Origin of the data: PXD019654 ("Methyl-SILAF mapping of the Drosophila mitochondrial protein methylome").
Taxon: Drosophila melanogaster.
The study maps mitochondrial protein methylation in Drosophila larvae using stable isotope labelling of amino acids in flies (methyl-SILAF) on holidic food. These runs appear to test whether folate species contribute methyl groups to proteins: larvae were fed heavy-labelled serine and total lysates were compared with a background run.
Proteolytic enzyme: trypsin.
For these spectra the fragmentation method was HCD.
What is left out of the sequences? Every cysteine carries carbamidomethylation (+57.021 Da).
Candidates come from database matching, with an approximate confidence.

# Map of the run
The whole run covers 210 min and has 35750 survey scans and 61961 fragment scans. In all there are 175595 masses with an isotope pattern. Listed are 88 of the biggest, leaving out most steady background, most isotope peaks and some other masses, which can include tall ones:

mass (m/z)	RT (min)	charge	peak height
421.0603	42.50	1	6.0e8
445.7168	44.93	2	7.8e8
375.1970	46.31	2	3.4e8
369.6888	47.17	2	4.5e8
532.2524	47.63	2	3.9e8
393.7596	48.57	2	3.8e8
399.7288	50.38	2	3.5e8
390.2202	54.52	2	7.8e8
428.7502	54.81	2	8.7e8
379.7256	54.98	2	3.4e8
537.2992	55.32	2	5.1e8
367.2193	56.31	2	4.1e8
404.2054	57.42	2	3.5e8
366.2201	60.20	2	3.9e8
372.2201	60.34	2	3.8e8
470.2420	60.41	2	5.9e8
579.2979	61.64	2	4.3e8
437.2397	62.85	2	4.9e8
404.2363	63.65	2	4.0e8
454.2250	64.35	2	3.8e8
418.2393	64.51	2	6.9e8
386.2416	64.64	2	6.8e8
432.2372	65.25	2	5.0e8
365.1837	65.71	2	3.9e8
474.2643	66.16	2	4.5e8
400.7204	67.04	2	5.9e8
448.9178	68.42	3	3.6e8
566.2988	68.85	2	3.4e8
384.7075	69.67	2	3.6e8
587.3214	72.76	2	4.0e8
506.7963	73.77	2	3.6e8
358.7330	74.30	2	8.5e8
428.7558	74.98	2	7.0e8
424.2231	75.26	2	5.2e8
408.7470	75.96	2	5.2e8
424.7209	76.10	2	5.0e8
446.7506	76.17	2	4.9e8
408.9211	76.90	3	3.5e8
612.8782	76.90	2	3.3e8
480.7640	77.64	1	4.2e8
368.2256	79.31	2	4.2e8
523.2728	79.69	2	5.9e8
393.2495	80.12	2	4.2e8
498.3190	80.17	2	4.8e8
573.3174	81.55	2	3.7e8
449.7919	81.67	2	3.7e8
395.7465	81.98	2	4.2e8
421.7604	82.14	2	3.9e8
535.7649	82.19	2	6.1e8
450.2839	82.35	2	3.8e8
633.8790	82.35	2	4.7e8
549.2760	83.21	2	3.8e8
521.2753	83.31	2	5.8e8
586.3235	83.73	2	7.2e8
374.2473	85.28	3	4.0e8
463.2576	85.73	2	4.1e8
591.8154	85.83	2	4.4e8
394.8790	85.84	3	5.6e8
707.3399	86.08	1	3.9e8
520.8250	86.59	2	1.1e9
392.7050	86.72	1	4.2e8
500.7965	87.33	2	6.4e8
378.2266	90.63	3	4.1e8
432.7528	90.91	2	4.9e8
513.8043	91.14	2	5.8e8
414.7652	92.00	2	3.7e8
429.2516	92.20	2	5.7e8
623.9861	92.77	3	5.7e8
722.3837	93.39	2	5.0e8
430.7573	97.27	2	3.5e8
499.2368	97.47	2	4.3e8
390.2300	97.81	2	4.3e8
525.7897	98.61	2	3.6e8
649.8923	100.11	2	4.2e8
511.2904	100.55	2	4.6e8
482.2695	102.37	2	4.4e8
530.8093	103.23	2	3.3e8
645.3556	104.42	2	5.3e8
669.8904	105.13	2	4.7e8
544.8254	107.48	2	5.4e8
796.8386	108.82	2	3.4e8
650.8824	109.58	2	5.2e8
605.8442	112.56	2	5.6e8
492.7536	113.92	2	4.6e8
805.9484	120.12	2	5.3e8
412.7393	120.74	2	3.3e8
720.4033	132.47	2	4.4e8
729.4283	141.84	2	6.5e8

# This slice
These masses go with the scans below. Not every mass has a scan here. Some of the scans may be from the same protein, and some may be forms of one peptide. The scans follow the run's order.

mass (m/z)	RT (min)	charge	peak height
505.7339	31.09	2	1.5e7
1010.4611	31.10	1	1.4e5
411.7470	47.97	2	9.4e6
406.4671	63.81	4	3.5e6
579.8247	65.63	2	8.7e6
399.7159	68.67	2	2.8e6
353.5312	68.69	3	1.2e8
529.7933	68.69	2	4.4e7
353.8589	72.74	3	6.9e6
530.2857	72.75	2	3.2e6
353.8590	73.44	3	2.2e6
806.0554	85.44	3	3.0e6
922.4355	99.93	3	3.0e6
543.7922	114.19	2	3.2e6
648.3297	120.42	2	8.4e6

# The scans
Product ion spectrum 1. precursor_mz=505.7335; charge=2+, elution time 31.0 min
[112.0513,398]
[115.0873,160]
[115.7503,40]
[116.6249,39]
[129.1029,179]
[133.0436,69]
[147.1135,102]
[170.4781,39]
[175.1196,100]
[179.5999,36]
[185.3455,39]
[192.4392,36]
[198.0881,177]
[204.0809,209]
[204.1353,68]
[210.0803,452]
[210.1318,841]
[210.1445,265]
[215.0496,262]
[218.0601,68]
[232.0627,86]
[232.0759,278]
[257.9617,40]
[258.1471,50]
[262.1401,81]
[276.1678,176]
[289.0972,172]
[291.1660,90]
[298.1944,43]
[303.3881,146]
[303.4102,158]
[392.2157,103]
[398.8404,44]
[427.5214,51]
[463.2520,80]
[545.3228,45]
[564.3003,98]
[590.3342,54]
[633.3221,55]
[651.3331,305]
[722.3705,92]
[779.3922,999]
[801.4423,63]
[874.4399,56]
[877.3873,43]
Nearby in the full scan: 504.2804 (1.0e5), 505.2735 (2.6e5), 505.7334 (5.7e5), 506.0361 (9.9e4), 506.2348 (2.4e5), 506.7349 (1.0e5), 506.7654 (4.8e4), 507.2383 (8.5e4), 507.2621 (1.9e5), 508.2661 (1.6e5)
Ions assigned: y1 +K (147.1135), y3 +GS (291.1660), y4 +T (392.2157), y5 +A (463.2520), y6 +T (564.3003), y7 +S (651.3331), y8 +A (722.3705), y9 +G (779.3922), b2 +AC (232.0759), b3 +G (289.0972), y1-H2O (129.1029), y7-H2O (633.3221), a2 (204.0809), Imm-C(cam) (133.0436)
Call: ACGASTATGSK (prob. 99%)
Protein: 2-oxoglutarate dehydrogenase, mitochondrial (Ogdh1, A8JNU6)

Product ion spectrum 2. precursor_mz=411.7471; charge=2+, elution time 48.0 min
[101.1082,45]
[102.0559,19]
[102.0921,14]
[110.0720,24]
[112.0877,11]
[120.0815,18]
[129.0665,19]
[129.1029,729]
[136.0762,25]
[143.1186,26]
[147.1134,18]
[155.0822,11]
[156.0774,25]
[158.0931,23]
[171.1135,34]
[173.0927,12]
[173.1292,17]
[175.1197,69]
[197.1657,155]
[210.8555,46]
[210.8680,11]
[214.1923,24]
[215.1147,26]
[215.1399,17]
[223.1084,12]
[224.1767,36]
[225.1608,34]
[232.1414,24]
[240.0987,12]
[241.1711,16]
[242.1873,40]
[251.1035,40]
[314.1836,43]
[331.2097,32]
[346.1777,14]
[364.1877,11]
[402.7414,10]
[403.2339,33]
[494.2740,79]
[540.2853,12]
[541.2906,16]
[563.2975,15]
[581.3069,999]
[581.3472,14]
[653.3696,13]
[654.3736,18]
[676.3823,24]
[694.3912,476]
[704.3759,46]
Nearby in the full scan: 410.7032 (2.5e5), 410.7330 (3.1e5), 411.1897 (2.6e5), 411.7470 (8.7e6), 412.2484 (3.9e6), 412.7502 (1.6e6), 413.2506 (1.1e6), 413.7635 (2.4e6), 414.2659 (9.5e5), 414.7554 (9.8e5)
Ions assigned: y1 +R (175.1197), y2 +G (232.1414), y3 +V (331.2097), y4 +Y (494.2740), y5 +S (581.3069), y6 +I (694.3912), b2 +KI (242.1873), y1-NH3 (158.0931), y2-NH3 (215.1147), y3-NH3 (314.1836), y5-H2O (563.2975), y6-H2O (676.3823), b2-H2O (224.1767), b2-NH3 (225.1608), a1 (101.1082), a2 (214.1923), precursor-H2O(2+) (402.7414), precursor-NH3(2+) (403.2339), SY-CO internal (223.1084), SY internal (251.1035), ISY-H2O internal (346.1777), ISY internal (364.1877), Imm-R-NH3 (112.0877), Imm-Y (136.0762)
Call: KISYVGR (prob. 99%)
Protein: 2-oxoglutarate dehydrogenase, mitochondrial (Ogdh1, A8JNU6)

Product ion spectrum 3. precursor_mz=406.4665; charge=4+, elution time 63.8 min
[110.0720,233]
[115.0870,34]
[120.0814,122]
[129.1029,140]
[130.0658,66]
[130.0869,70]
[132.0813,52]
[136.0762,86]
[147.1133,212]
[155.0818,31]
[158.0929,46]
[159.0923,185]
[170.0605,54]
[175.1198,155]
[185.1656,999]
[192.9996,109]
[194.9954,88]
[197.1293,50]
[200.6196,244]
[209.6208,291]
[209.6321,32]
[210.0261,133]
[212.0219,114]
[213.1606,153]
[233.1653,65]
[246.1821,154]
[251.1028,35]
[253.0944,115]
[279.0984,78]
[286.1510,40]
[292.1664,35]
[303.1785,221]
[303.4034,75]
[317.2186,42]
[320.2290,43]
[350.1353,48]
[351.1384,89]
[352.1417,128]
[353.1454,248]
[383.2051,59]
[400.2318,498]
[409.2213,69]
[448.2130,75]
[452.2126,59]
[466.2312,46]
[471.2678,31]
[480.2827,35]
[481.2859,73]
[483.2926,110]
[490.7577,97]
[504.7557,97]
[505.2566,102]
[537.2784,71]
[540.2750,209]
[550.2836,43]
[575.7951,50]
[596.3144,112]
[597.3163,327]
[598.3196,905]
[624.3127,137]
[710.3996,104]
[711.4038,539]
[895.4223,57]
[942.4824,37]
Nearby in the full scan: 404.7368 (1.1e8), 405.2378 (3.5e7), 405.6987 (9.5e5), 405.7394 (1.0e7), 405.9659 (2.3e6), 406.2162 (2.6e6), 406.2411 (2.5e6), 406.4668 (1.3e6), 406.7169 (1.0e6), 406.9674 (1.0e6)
Ions assigned: y1 +R (175.1198), y3 +GA (303.1785), y4 +P (400.2318), y4(2+) (200.6196), y5 +A (471.2678), b2 +HD (253.0944), b8 (895.4223), b8(2+) (448.2130), b9(2+) +I (504.7557), b10(2+) +A (540.2750), b11(2+) +A (575.7951), y1-NH3 (158.0929), y3-NH3 (286.1510), y4-NH3 (383.2051), y7-NH3 (596.3144), Imm-H (110.0720), Imm-F (120.0814), b9(2+) M+1 (505.2566), y7-NH3 M+1 (597.3163), y7-NH3 M+2 (598.3196)
Call: HDFNRPAGIAAAPGAR picked at isotope +2 (prob. 99%)
Protein: 2-oxoglutarate dehydrogenase, mitochondrial (Ogdh1, A8JNU6)

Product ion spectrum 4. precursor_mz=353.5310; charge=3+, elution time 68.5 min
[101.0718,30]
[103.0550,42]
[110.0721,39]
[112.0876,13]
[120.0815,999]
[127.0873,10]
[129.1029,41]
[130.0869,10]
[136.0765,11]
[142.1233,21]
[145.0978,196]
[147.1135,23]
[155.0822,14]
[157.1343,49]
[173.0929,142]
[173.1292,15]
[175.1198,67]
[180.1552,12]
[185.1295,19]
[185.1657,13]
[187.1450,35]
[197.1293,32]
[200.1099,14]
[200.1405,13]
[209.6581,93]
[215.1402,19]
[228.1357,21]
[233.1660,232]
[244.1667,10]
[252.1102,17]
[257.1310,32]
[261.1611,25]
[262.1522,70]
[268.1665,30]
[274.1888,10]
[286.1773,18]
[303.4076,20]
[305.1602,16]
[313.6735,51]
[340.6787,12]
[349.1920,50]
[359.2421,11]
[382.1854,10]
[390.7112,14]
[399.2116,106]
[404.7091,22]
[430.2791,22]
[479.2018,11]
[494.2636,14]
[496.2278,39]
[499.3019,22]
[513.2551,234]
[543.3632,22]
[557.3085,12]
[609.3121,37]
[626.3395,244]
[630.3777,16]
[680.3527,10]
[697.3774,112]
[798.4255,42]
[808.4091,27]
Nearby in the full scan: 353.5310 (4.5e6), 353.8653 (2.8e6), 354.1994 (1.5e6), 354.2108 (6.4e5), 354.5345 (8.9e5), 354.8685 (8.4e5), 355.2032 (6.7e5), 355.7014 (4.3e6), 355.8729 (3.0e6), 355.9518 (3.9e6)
Ions assigned: y1 +R (175.1198), y2 +S (262.1522), y3 +H (399.2116), y3(2+) (200.1099), y4 +N (513.2551), y4(2+) (257.1310), y5 +L (626.3395), y5(2+) (313.6735), y6 +A (697.3774), y6(2+) (349.1920), y7 +T (798.4255), b2 +FL (261.1611), y3-NH3 (382.1854), y4-NH3 (496.2278), y5-NH3 (609.3121), y5-NH3(2+) (305.1602), y6-NH3 (680.3527), y6-NH3(2+) (340.6787), b7-NH3(2+) (390.7112), a2 (233.1660), TA-CO internal (145.0978), TA-H2O internal (155.0822), AL-CO internal (157.1343), TA internal (173.0929), AL internal (185.1295), LT-CO internal (187.1450), LT-H2O internal (197.1293), LN-CO internal (200.1405), LT internal (215.1402), LN internal (228.1357), NH internal (252.1102), LTA-H2O internal (268.1665), LTA internal (286.1773), Imm-H (110.0721), Imm-R-NH3 (112.0876), Imm-F (120.0815)
Call: FLTALNHSR (prob. 99%)
Protein: 2-oxoglutarate dehydrogenase, mitochondrial (Ogdh1, A8JNU6)

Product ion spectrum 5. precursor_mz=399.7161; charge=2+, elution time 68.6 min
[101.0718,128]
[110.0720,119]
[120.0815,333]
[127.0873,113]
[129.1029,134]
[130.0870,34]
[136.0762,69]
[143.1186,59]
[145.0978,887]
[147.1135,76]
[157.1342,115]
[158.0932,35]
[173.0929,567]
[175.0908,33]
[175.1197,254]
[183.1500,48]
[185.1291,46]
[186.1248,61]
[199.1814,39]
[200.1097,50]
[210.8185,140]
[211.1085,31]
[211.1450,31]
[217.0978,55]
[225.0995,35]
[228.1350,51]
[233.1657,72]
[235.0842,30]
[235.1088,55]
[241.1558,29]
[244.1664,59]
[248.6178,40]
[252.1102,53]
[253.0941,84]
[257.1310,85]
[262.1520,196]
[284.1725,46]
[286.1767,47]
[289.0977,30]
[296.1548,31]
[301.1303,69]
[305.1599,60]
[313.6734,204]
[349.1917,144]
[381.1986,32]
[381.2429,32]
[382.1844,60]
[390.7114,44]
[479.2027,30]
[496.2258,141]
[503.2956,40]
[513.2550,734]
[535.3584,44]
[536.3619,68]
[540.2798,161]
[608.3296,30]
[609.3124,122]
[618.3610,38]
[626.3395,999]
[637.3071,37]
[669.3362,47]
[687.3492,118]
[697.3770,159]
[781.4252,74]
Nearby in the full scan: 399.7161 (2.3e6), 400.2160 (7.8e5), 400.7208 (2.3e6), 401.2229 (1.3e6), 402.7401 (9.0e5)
Compared with scan 4, this peptide measures about 260.15 Da lighter. The two peak together, so the shorter may have broken off the longer in the ion source. Recurring here: that scan's y1, y2, y4, y4(2+), y5, y5(2+), y6 and y6(2+).
Ions assigned: y1 +R (175.1197), y2 +S (262.1520), y4 +NH (513.2550), y4(2+) (257.1310), y5 +L (626.3395), y5(2+) (313.6734), y6 +A (697.3770), y6(2+) (349.1917), b2 +TA (173.0929), b3 +L (286.1767), y1-NH3 (158.0932), y3-H2O (381.1986), y3-NH3 (382.1844), y4-NH3 (496.2258), y4-NH3(2+) (248.6178), y5-H2O (608.3296), y5-NH3 (609.3124), y5-NH3(2+) (305.1599), a2 (145.0978), precursor-H2O(2+) (390.7114), AL-CO internal (157.1342), AL internal (185.1291), HS internal (225.0995), LN internal (228.1350), NH internal (252.1102), Imm-H (110.0720)
Call: TALNHSR (prob. 95%)
Protein: 2-oxoglutarate dehydrogenase, mitochondrial (Ogdh1, A8JNU6)

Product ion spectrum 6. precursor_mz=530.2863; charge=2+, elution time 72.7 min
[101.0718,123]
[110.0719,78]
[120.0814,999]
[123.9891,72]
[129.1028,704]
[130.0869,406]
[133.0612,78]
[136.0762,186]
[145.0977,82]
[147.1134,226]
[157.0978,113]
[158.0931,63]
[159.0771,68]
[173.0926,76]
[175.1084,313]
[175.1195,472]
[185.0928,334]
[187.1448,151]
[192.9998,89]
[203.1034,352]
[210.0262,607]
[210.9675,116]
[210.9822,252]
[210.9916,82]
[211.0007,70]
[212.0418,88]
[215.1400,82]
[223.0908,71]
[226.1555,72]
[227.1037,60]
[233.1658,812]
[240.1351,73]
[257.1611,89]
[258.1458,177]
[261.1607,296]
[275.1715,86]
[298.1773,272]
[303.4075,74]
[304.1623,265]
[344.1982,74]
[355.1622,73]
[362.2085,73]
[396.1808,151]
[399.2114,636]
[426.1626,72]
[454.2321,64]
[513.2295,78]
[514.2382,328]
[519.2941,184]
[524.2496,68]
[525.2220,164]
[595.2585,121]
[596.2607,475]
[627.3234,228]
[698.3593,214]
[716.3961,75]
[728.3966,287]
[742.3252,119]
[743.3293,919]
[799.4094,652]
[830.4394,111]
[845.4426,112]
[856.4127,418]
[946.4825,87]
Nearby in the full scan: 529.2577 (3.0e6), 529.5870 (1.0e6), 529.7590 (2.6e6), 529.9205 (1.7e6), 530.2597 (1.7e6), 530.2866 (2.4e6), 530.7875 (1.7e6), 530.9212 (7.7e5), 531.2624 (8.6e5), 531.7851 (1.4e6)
Against scan 4, the neutral mass is about 0.99 Da heavier. The peaks in common include scan 4's b2, y1 and y3. Moved by the same mass: that scan's y4 to 514.2382, y5 to 627.3234, y6 to 698.3593, y7 to 799.4094.
Ions assigned: y1 +R (175.1195), y3 +HS (399.2114), y4 +N[Deamidated] (514.2382), y5 +L (627.3234), y6 +A (698.3593), y7 +T (799.4094), b2 +FL (261.1607), b3 +T (362.2085), y1-NH3 (158.0931), b3-H2O (344.1982), a2 (233.1658), Imm-H (110.0719), Imm-F (120.0814)
Call: FLTALN[Deamidated]HSR (prob. 99%)
Protein: 2-oxoglutarate dehydrogenase, mitochondrial (Ogdh1, A8JNU6)

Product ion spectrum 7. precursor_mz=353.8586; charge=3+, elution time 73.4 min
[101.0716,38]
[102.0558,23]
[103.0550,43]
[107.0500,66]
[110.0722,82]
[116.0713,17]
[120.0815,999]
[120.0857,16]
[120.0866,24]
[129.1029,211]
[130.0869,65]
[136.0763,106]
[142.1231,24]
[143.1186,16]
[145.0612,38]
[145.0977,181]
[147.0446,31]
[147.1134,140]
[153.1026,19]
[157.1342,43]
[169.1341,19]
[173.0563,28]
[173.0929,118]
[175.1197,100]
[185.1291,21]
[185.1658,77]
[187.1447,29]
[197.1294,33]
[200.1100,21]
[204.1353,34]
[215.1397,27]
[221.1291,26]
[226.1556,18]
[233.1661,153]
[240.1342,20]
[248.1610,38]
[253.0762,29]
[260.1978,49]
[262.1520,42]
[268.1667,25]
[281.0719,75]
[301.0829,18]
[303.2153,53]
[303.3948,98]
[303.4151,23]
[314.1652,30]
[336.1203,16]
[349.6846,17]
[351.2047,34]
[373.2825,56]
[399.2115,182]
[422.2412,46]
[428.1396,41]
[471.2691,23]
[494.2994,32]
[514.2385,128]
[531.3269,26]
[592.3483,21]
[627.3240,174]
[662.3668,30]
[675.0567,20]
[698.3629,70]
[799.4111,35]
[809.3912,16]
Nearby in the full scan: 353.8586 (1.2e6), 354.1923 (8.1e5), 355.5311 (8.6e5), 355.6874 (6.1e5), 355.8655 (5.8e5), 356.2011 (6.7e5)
Same neutral mass as scan 6, in a different charge state. Recurring here: scan 6's y1, y3, y4, y5, y6 and y7.
Ions assigned: y1 +R (175.1197), y2 +S (262.1520), y3 +H (399.2115), y3(2+) (200.1100), y4 +N[Deamidated] (514.2385), y5 +L (627.3240), y5(2+) (314.1652), y6 +A (698.3629), y6(2+) (349.6846), y7 +T (799.4111), a2 (233.1661), TA-CO internal (145.0977), AL-CO internal (157.1342), TA internal (173.0929), AL internal (185.1291), LT-CO internal (187.1447), LT-H2O internal (197.1294), LT internal (215.1397), Imm-H (110.0722), Imm-F (120.0815)
Call: FLTALN[Deamidated]HSR (prob. 99%)
Protein: 2-oxoglutarate dehydrogenase, mitochondrial (Ogdh1, A8JNU6)

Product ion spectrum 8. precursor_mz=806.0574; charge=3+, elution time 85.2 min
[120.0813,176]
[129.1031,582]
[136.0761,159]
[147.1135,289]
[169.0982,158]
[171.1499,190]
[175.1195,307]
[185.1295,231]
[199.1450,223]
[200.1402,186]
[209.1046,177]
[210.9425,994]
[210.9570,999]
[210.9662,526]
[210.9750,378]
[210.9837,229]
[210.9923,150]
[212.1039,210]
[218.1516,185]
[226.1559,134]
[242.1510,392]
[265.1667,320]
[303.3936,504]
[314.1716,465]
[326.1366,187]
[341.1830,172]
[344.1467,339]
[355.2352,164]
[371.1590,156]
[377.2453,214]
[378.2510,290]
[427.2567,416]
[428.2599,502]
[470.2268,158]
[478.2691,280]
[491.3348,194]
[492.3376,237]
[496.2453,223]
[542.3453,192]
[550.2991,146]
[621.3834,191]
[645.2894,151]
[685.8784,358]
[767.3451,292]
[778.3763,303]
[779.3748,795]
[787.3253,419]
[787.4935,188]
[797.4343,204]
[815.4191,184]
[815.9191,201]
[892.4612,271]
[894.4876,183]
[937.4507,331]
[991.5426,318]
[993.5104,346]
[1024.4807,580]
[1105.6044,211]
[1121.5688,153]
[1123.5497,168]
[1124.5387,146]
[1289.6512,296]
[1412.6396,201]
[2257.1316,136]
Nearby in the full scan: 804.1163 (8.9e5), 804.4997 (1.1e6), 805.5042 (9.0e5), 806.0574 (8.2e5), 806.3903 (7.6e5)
Ions assigned: y1 +K (147.1135), y2 +A (218.1516), y5 +FNA (550.2991), y8 +GGD (779.3748), y9 +L (892.4612), y10 +T (993.5104), y11 +Q (1121.5688), y13 +PA (1289.6512), y16(2+) +PKD (815.4191), y23(2+) (1124.5387), b2 +AP (169.0982), b9 (787.3253), y1-H2O (129.1031), y2-H2O (200.1402), Imm-F (120.0813), y16(2+) M+1 (815.9191)
Call: APNSSTGGDPKDPAQTLGGDFNAAK (prob. 90%)
Protein: 2-oxoglutarate dehydrogenase, mitochondrial (Ogdh1, A8JNU6)

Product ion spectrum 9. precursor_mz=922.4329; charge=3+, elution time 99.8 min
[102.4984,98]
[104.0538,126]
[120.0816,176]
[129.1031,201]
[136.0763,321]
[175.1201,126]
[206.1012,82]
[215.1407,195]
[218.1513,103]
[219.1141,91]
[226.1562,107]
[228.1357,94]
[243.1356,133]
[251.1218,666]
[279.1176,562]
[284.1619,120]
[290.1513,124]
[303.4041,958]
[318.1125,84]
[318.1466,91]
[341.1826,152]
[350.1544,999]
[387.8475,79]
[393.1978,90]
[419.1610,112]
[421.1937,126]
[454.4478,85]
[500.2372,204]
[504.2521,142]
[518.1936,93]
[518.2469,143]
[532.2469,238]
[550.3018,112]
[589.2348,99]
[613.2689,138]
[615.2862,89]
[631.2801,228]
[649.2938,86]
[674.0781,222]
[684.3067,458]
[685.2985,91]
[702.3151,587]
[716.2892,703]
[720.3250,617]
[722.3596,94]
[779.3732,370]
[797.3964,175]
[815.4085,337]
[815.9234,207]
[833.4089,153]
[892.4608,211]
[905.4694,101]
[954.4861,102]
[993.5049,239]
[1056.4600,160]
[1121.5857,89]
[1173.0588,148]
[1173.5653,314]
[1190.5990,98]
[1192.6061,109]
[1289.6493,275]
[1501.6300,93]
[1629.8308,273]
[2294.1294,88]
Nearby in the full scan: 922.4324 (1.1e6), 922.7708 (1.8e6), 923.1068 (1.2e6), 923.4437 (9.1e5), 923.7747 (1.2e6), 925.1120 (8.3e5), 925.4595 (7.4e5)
Relative to scan 8, this peptide measures about 349.13 Da heavier. Shared peaks include scan 8's y2, y5, y8, y9, y10 and y13.
Ions assigned: y2 +AK (218.1513), y5 +FNA (550.3018), y7 +GD (722.3596), y8 +G (779.3732), y9 +L (892.4608), y10 +T (993.5049), y12 +AQ (1192.6061), y13 +P (1289.6493), y16 +PKD (1629.8308), y24(2+) (1173.0588), b2 +MF (279.1176), b3 +A (350.1544), b4 +A (421.1937), b5 +P (518.2469), y1-H2O (129.1031), b5-H2O (500.2372), a2 (251.1218), a4 (393.1978), LGG internal (228.1357), FAA internal (290.1513), DPK internal (341.1826), Imm-M (104.0538), Imm-F (120.0816), y24(2+) M+1 (1173.5653)
Call: MFAAPNSSTGGDPKDPAQTLGGDFNAAK (prob. 90%)
Protein: 2-oxoglutarate dehydrogenase, mitochondrial (Ogdh1, A8JNU6)

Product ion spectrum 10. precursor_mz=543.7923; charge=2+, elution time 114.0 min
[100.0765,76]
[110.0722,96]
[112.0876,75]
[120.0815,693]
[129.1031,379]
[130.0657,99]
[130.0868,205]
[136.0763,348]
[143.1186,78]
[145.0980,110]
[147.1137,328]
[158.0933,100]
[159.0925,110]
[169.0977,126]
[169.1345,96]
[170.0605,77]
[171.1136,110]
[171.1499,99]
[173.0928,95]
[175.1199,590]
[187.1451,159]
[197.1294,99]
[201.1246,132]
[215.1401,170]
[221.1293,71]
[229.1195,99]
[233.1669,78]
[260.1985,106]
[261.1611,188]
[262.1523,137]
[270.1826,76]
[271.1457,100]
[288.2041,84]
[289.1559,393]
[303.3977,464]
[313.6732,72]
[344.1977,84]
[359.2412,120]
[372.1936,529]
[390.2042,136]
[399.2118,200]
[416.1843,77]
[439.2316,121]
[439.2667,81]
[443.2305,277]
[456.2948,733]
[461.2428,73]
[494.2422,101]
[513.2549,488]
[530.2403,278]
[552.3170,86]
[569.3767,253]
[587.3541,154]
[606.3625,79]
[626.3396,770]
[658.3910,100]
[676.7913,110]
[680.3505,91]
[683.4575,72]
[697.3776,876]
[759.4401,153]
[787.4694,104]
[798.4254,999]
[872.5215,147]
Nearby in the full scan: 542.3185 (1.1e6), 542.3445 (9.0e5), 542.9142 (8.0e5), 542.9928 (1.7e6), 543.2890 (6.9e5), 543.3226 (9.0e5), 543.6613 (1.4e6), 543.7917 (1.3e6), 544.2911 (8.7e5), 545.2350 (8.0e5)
Compared with scan 4, the neutral mass is about 28.00 Da heavier. The peaks in common include that scan's y1, y2, y3, y4, y5, y5(2+), y6 and y7. Shifted by that mass: scan 4's b2 to 289.1559.
Ions assigned: y1 +R (175.1199), y2 +S (262.1523), y3 +H (399.2118), y4 +N (513.2549), y5 +L (626.3396), y5(2+) (313.6732), y6 +A (697.3776), y7 +T (798.4254), b2 +[Formyl]-FL (289.1559), b3 +T (390.2042), b4 +A (461.2428), y1-NH3 (158.0933), y6-NH3 (680.3505), b2-H2O (271.1457), b3-H2O (372.1936), b4-H2O (443.2305), a2 (261.1611), TA-CO internal (145.0980), TA internal (173.0928), LT-CO internal (187.1451), LT-H2O internal (197.1294), LT internal (215.1401), Imm-H (110.0722), Imm-R-NH3 (112.0876), Imm-F (120.0815)
Call: [Formyl]-FLTALNHSR (prob. 85%)
Protein: 2-oxoglutarate dehydrogenase, mitochondrial (Ogdh1, A8JNU6)

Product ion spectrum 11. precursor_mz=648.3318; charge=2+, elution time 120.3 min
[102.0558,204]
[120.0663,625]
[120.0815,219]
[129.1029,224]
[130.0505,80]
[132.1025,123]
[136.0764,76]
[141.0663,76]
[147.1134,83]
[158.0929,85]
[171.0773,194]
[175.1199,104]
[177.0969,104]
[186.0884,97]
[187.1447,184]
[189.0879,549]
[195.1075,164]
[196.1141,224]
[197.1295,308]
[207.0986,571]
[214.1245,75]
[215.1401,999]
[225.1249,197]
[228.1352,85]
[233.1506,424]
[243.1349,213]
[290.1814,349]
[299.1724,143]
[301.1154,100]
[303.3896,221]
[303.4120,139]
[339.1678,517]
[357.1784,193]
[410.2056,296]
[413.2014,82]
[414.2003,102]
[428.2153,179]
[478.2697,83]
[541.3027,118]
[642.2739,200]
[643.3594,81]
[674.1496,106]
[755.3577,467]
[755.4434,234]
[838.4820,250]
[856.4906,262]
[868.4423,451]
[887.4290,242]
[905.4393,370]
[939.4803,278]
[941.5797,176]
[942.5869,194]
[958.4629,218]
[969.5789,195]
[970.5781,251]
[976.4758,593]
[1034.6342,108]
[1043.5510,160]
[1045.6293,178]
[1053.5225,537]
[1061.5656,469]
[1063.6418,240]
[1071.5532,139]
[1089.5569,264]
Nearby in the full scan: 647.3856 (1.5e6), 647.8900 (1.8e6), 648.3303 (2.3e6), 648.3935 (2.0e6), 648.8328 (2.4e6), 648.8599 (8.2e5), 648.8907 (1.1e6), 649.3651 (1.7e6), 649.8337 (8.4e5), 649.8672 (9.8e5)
Ions assigned: y1 +T (120.0663), y2 +S (207.0986), y6 (642.2739), y7 +L (755.3577), y8 +L (868.4423), y9 +A (939.4803), y10 +N (1053.5225), b2 +EL (243.1349), b3 +N (357.1784), b4 +A (428.2153), b5 +L (541.3027), b8 +LND[Cation:Na] (905.4393), b9 +A (976.4758), b10 +I (1089.5569), y2-H2O (189.0879), b2-H2O (225.1249), b3-H2O (339.1678), b4-H2O (410.2056), b8-H2O (887.4290), b9-H2O (958.4629), b10-H2O (1071.5532), a1 (102.0558), a2 (215.1401), a10 (1061.5656), NA-CO internal (158.0929), NA internal (186.0884), LN internal (228.1352), LNA internal (299.1724)
Call: ELNALLNDAIST plus a sodium ion in place of a proton (+21.982 Da), site not determined (prob. 90%)
Protein: 2-oxoglutarate dehydrogenase, mitochondrial (Ogdh1, A8JNU6)

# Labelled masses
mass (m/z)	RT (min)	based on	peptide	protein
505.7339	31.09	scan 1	ACGASTATGSK	Ogdh1
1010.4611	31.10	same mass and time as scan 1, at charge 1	ACGASTATGSK	Ogdh1
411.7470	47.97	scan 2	KISYVGR	Ogdh1
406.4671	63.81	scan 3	HDFNRPAGIAAAPGAR picked at isotope +2	Ogdh1
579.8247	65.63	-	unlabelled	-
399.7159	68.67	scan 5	TALNHSR	Ogdh1
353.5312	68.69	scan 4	FLTALNHSR	Ogdh1
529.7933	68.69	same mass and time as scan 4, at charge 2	FLTALNHSR	Ogdh1
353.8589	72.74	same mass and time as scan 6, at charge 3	FLTALN[Deamidated]HSR	Ogdh1
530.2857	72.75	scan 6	FLTALN[Deamidated]HSR	Ogdh1
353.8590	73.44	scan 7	FLTALN[Deamidated]HSR	Ogdh1
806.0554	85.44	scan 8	APNSSTGGDPKDPAQTLGGDFNAAK	Ogdh1
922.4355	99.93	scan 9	MFAAPNSSTGGDPKDPAQTLGGDFNAAK	Ogdh1
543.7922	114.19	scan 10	[Formyl]-FLTALNHSR	Ogdh1
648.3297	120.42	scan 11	ELNALLNDAIST and a sodium ion in place of a proton (+21.982 Da), position not fixed by the fragments	Ogdh1

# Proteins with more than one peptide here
- Scans 1, 2, 3, 4, 5, 6, 7, 8, 9, 10 and 11: 8 peptides of 2-oxoglutarate dehydrogenase, mitochondrial (Ogdh1, A8JNU6). These scans cover residues 965-973, 1013-1040, 1049-1064, 1071-1088 and 1094-1105 of its 1105 residues.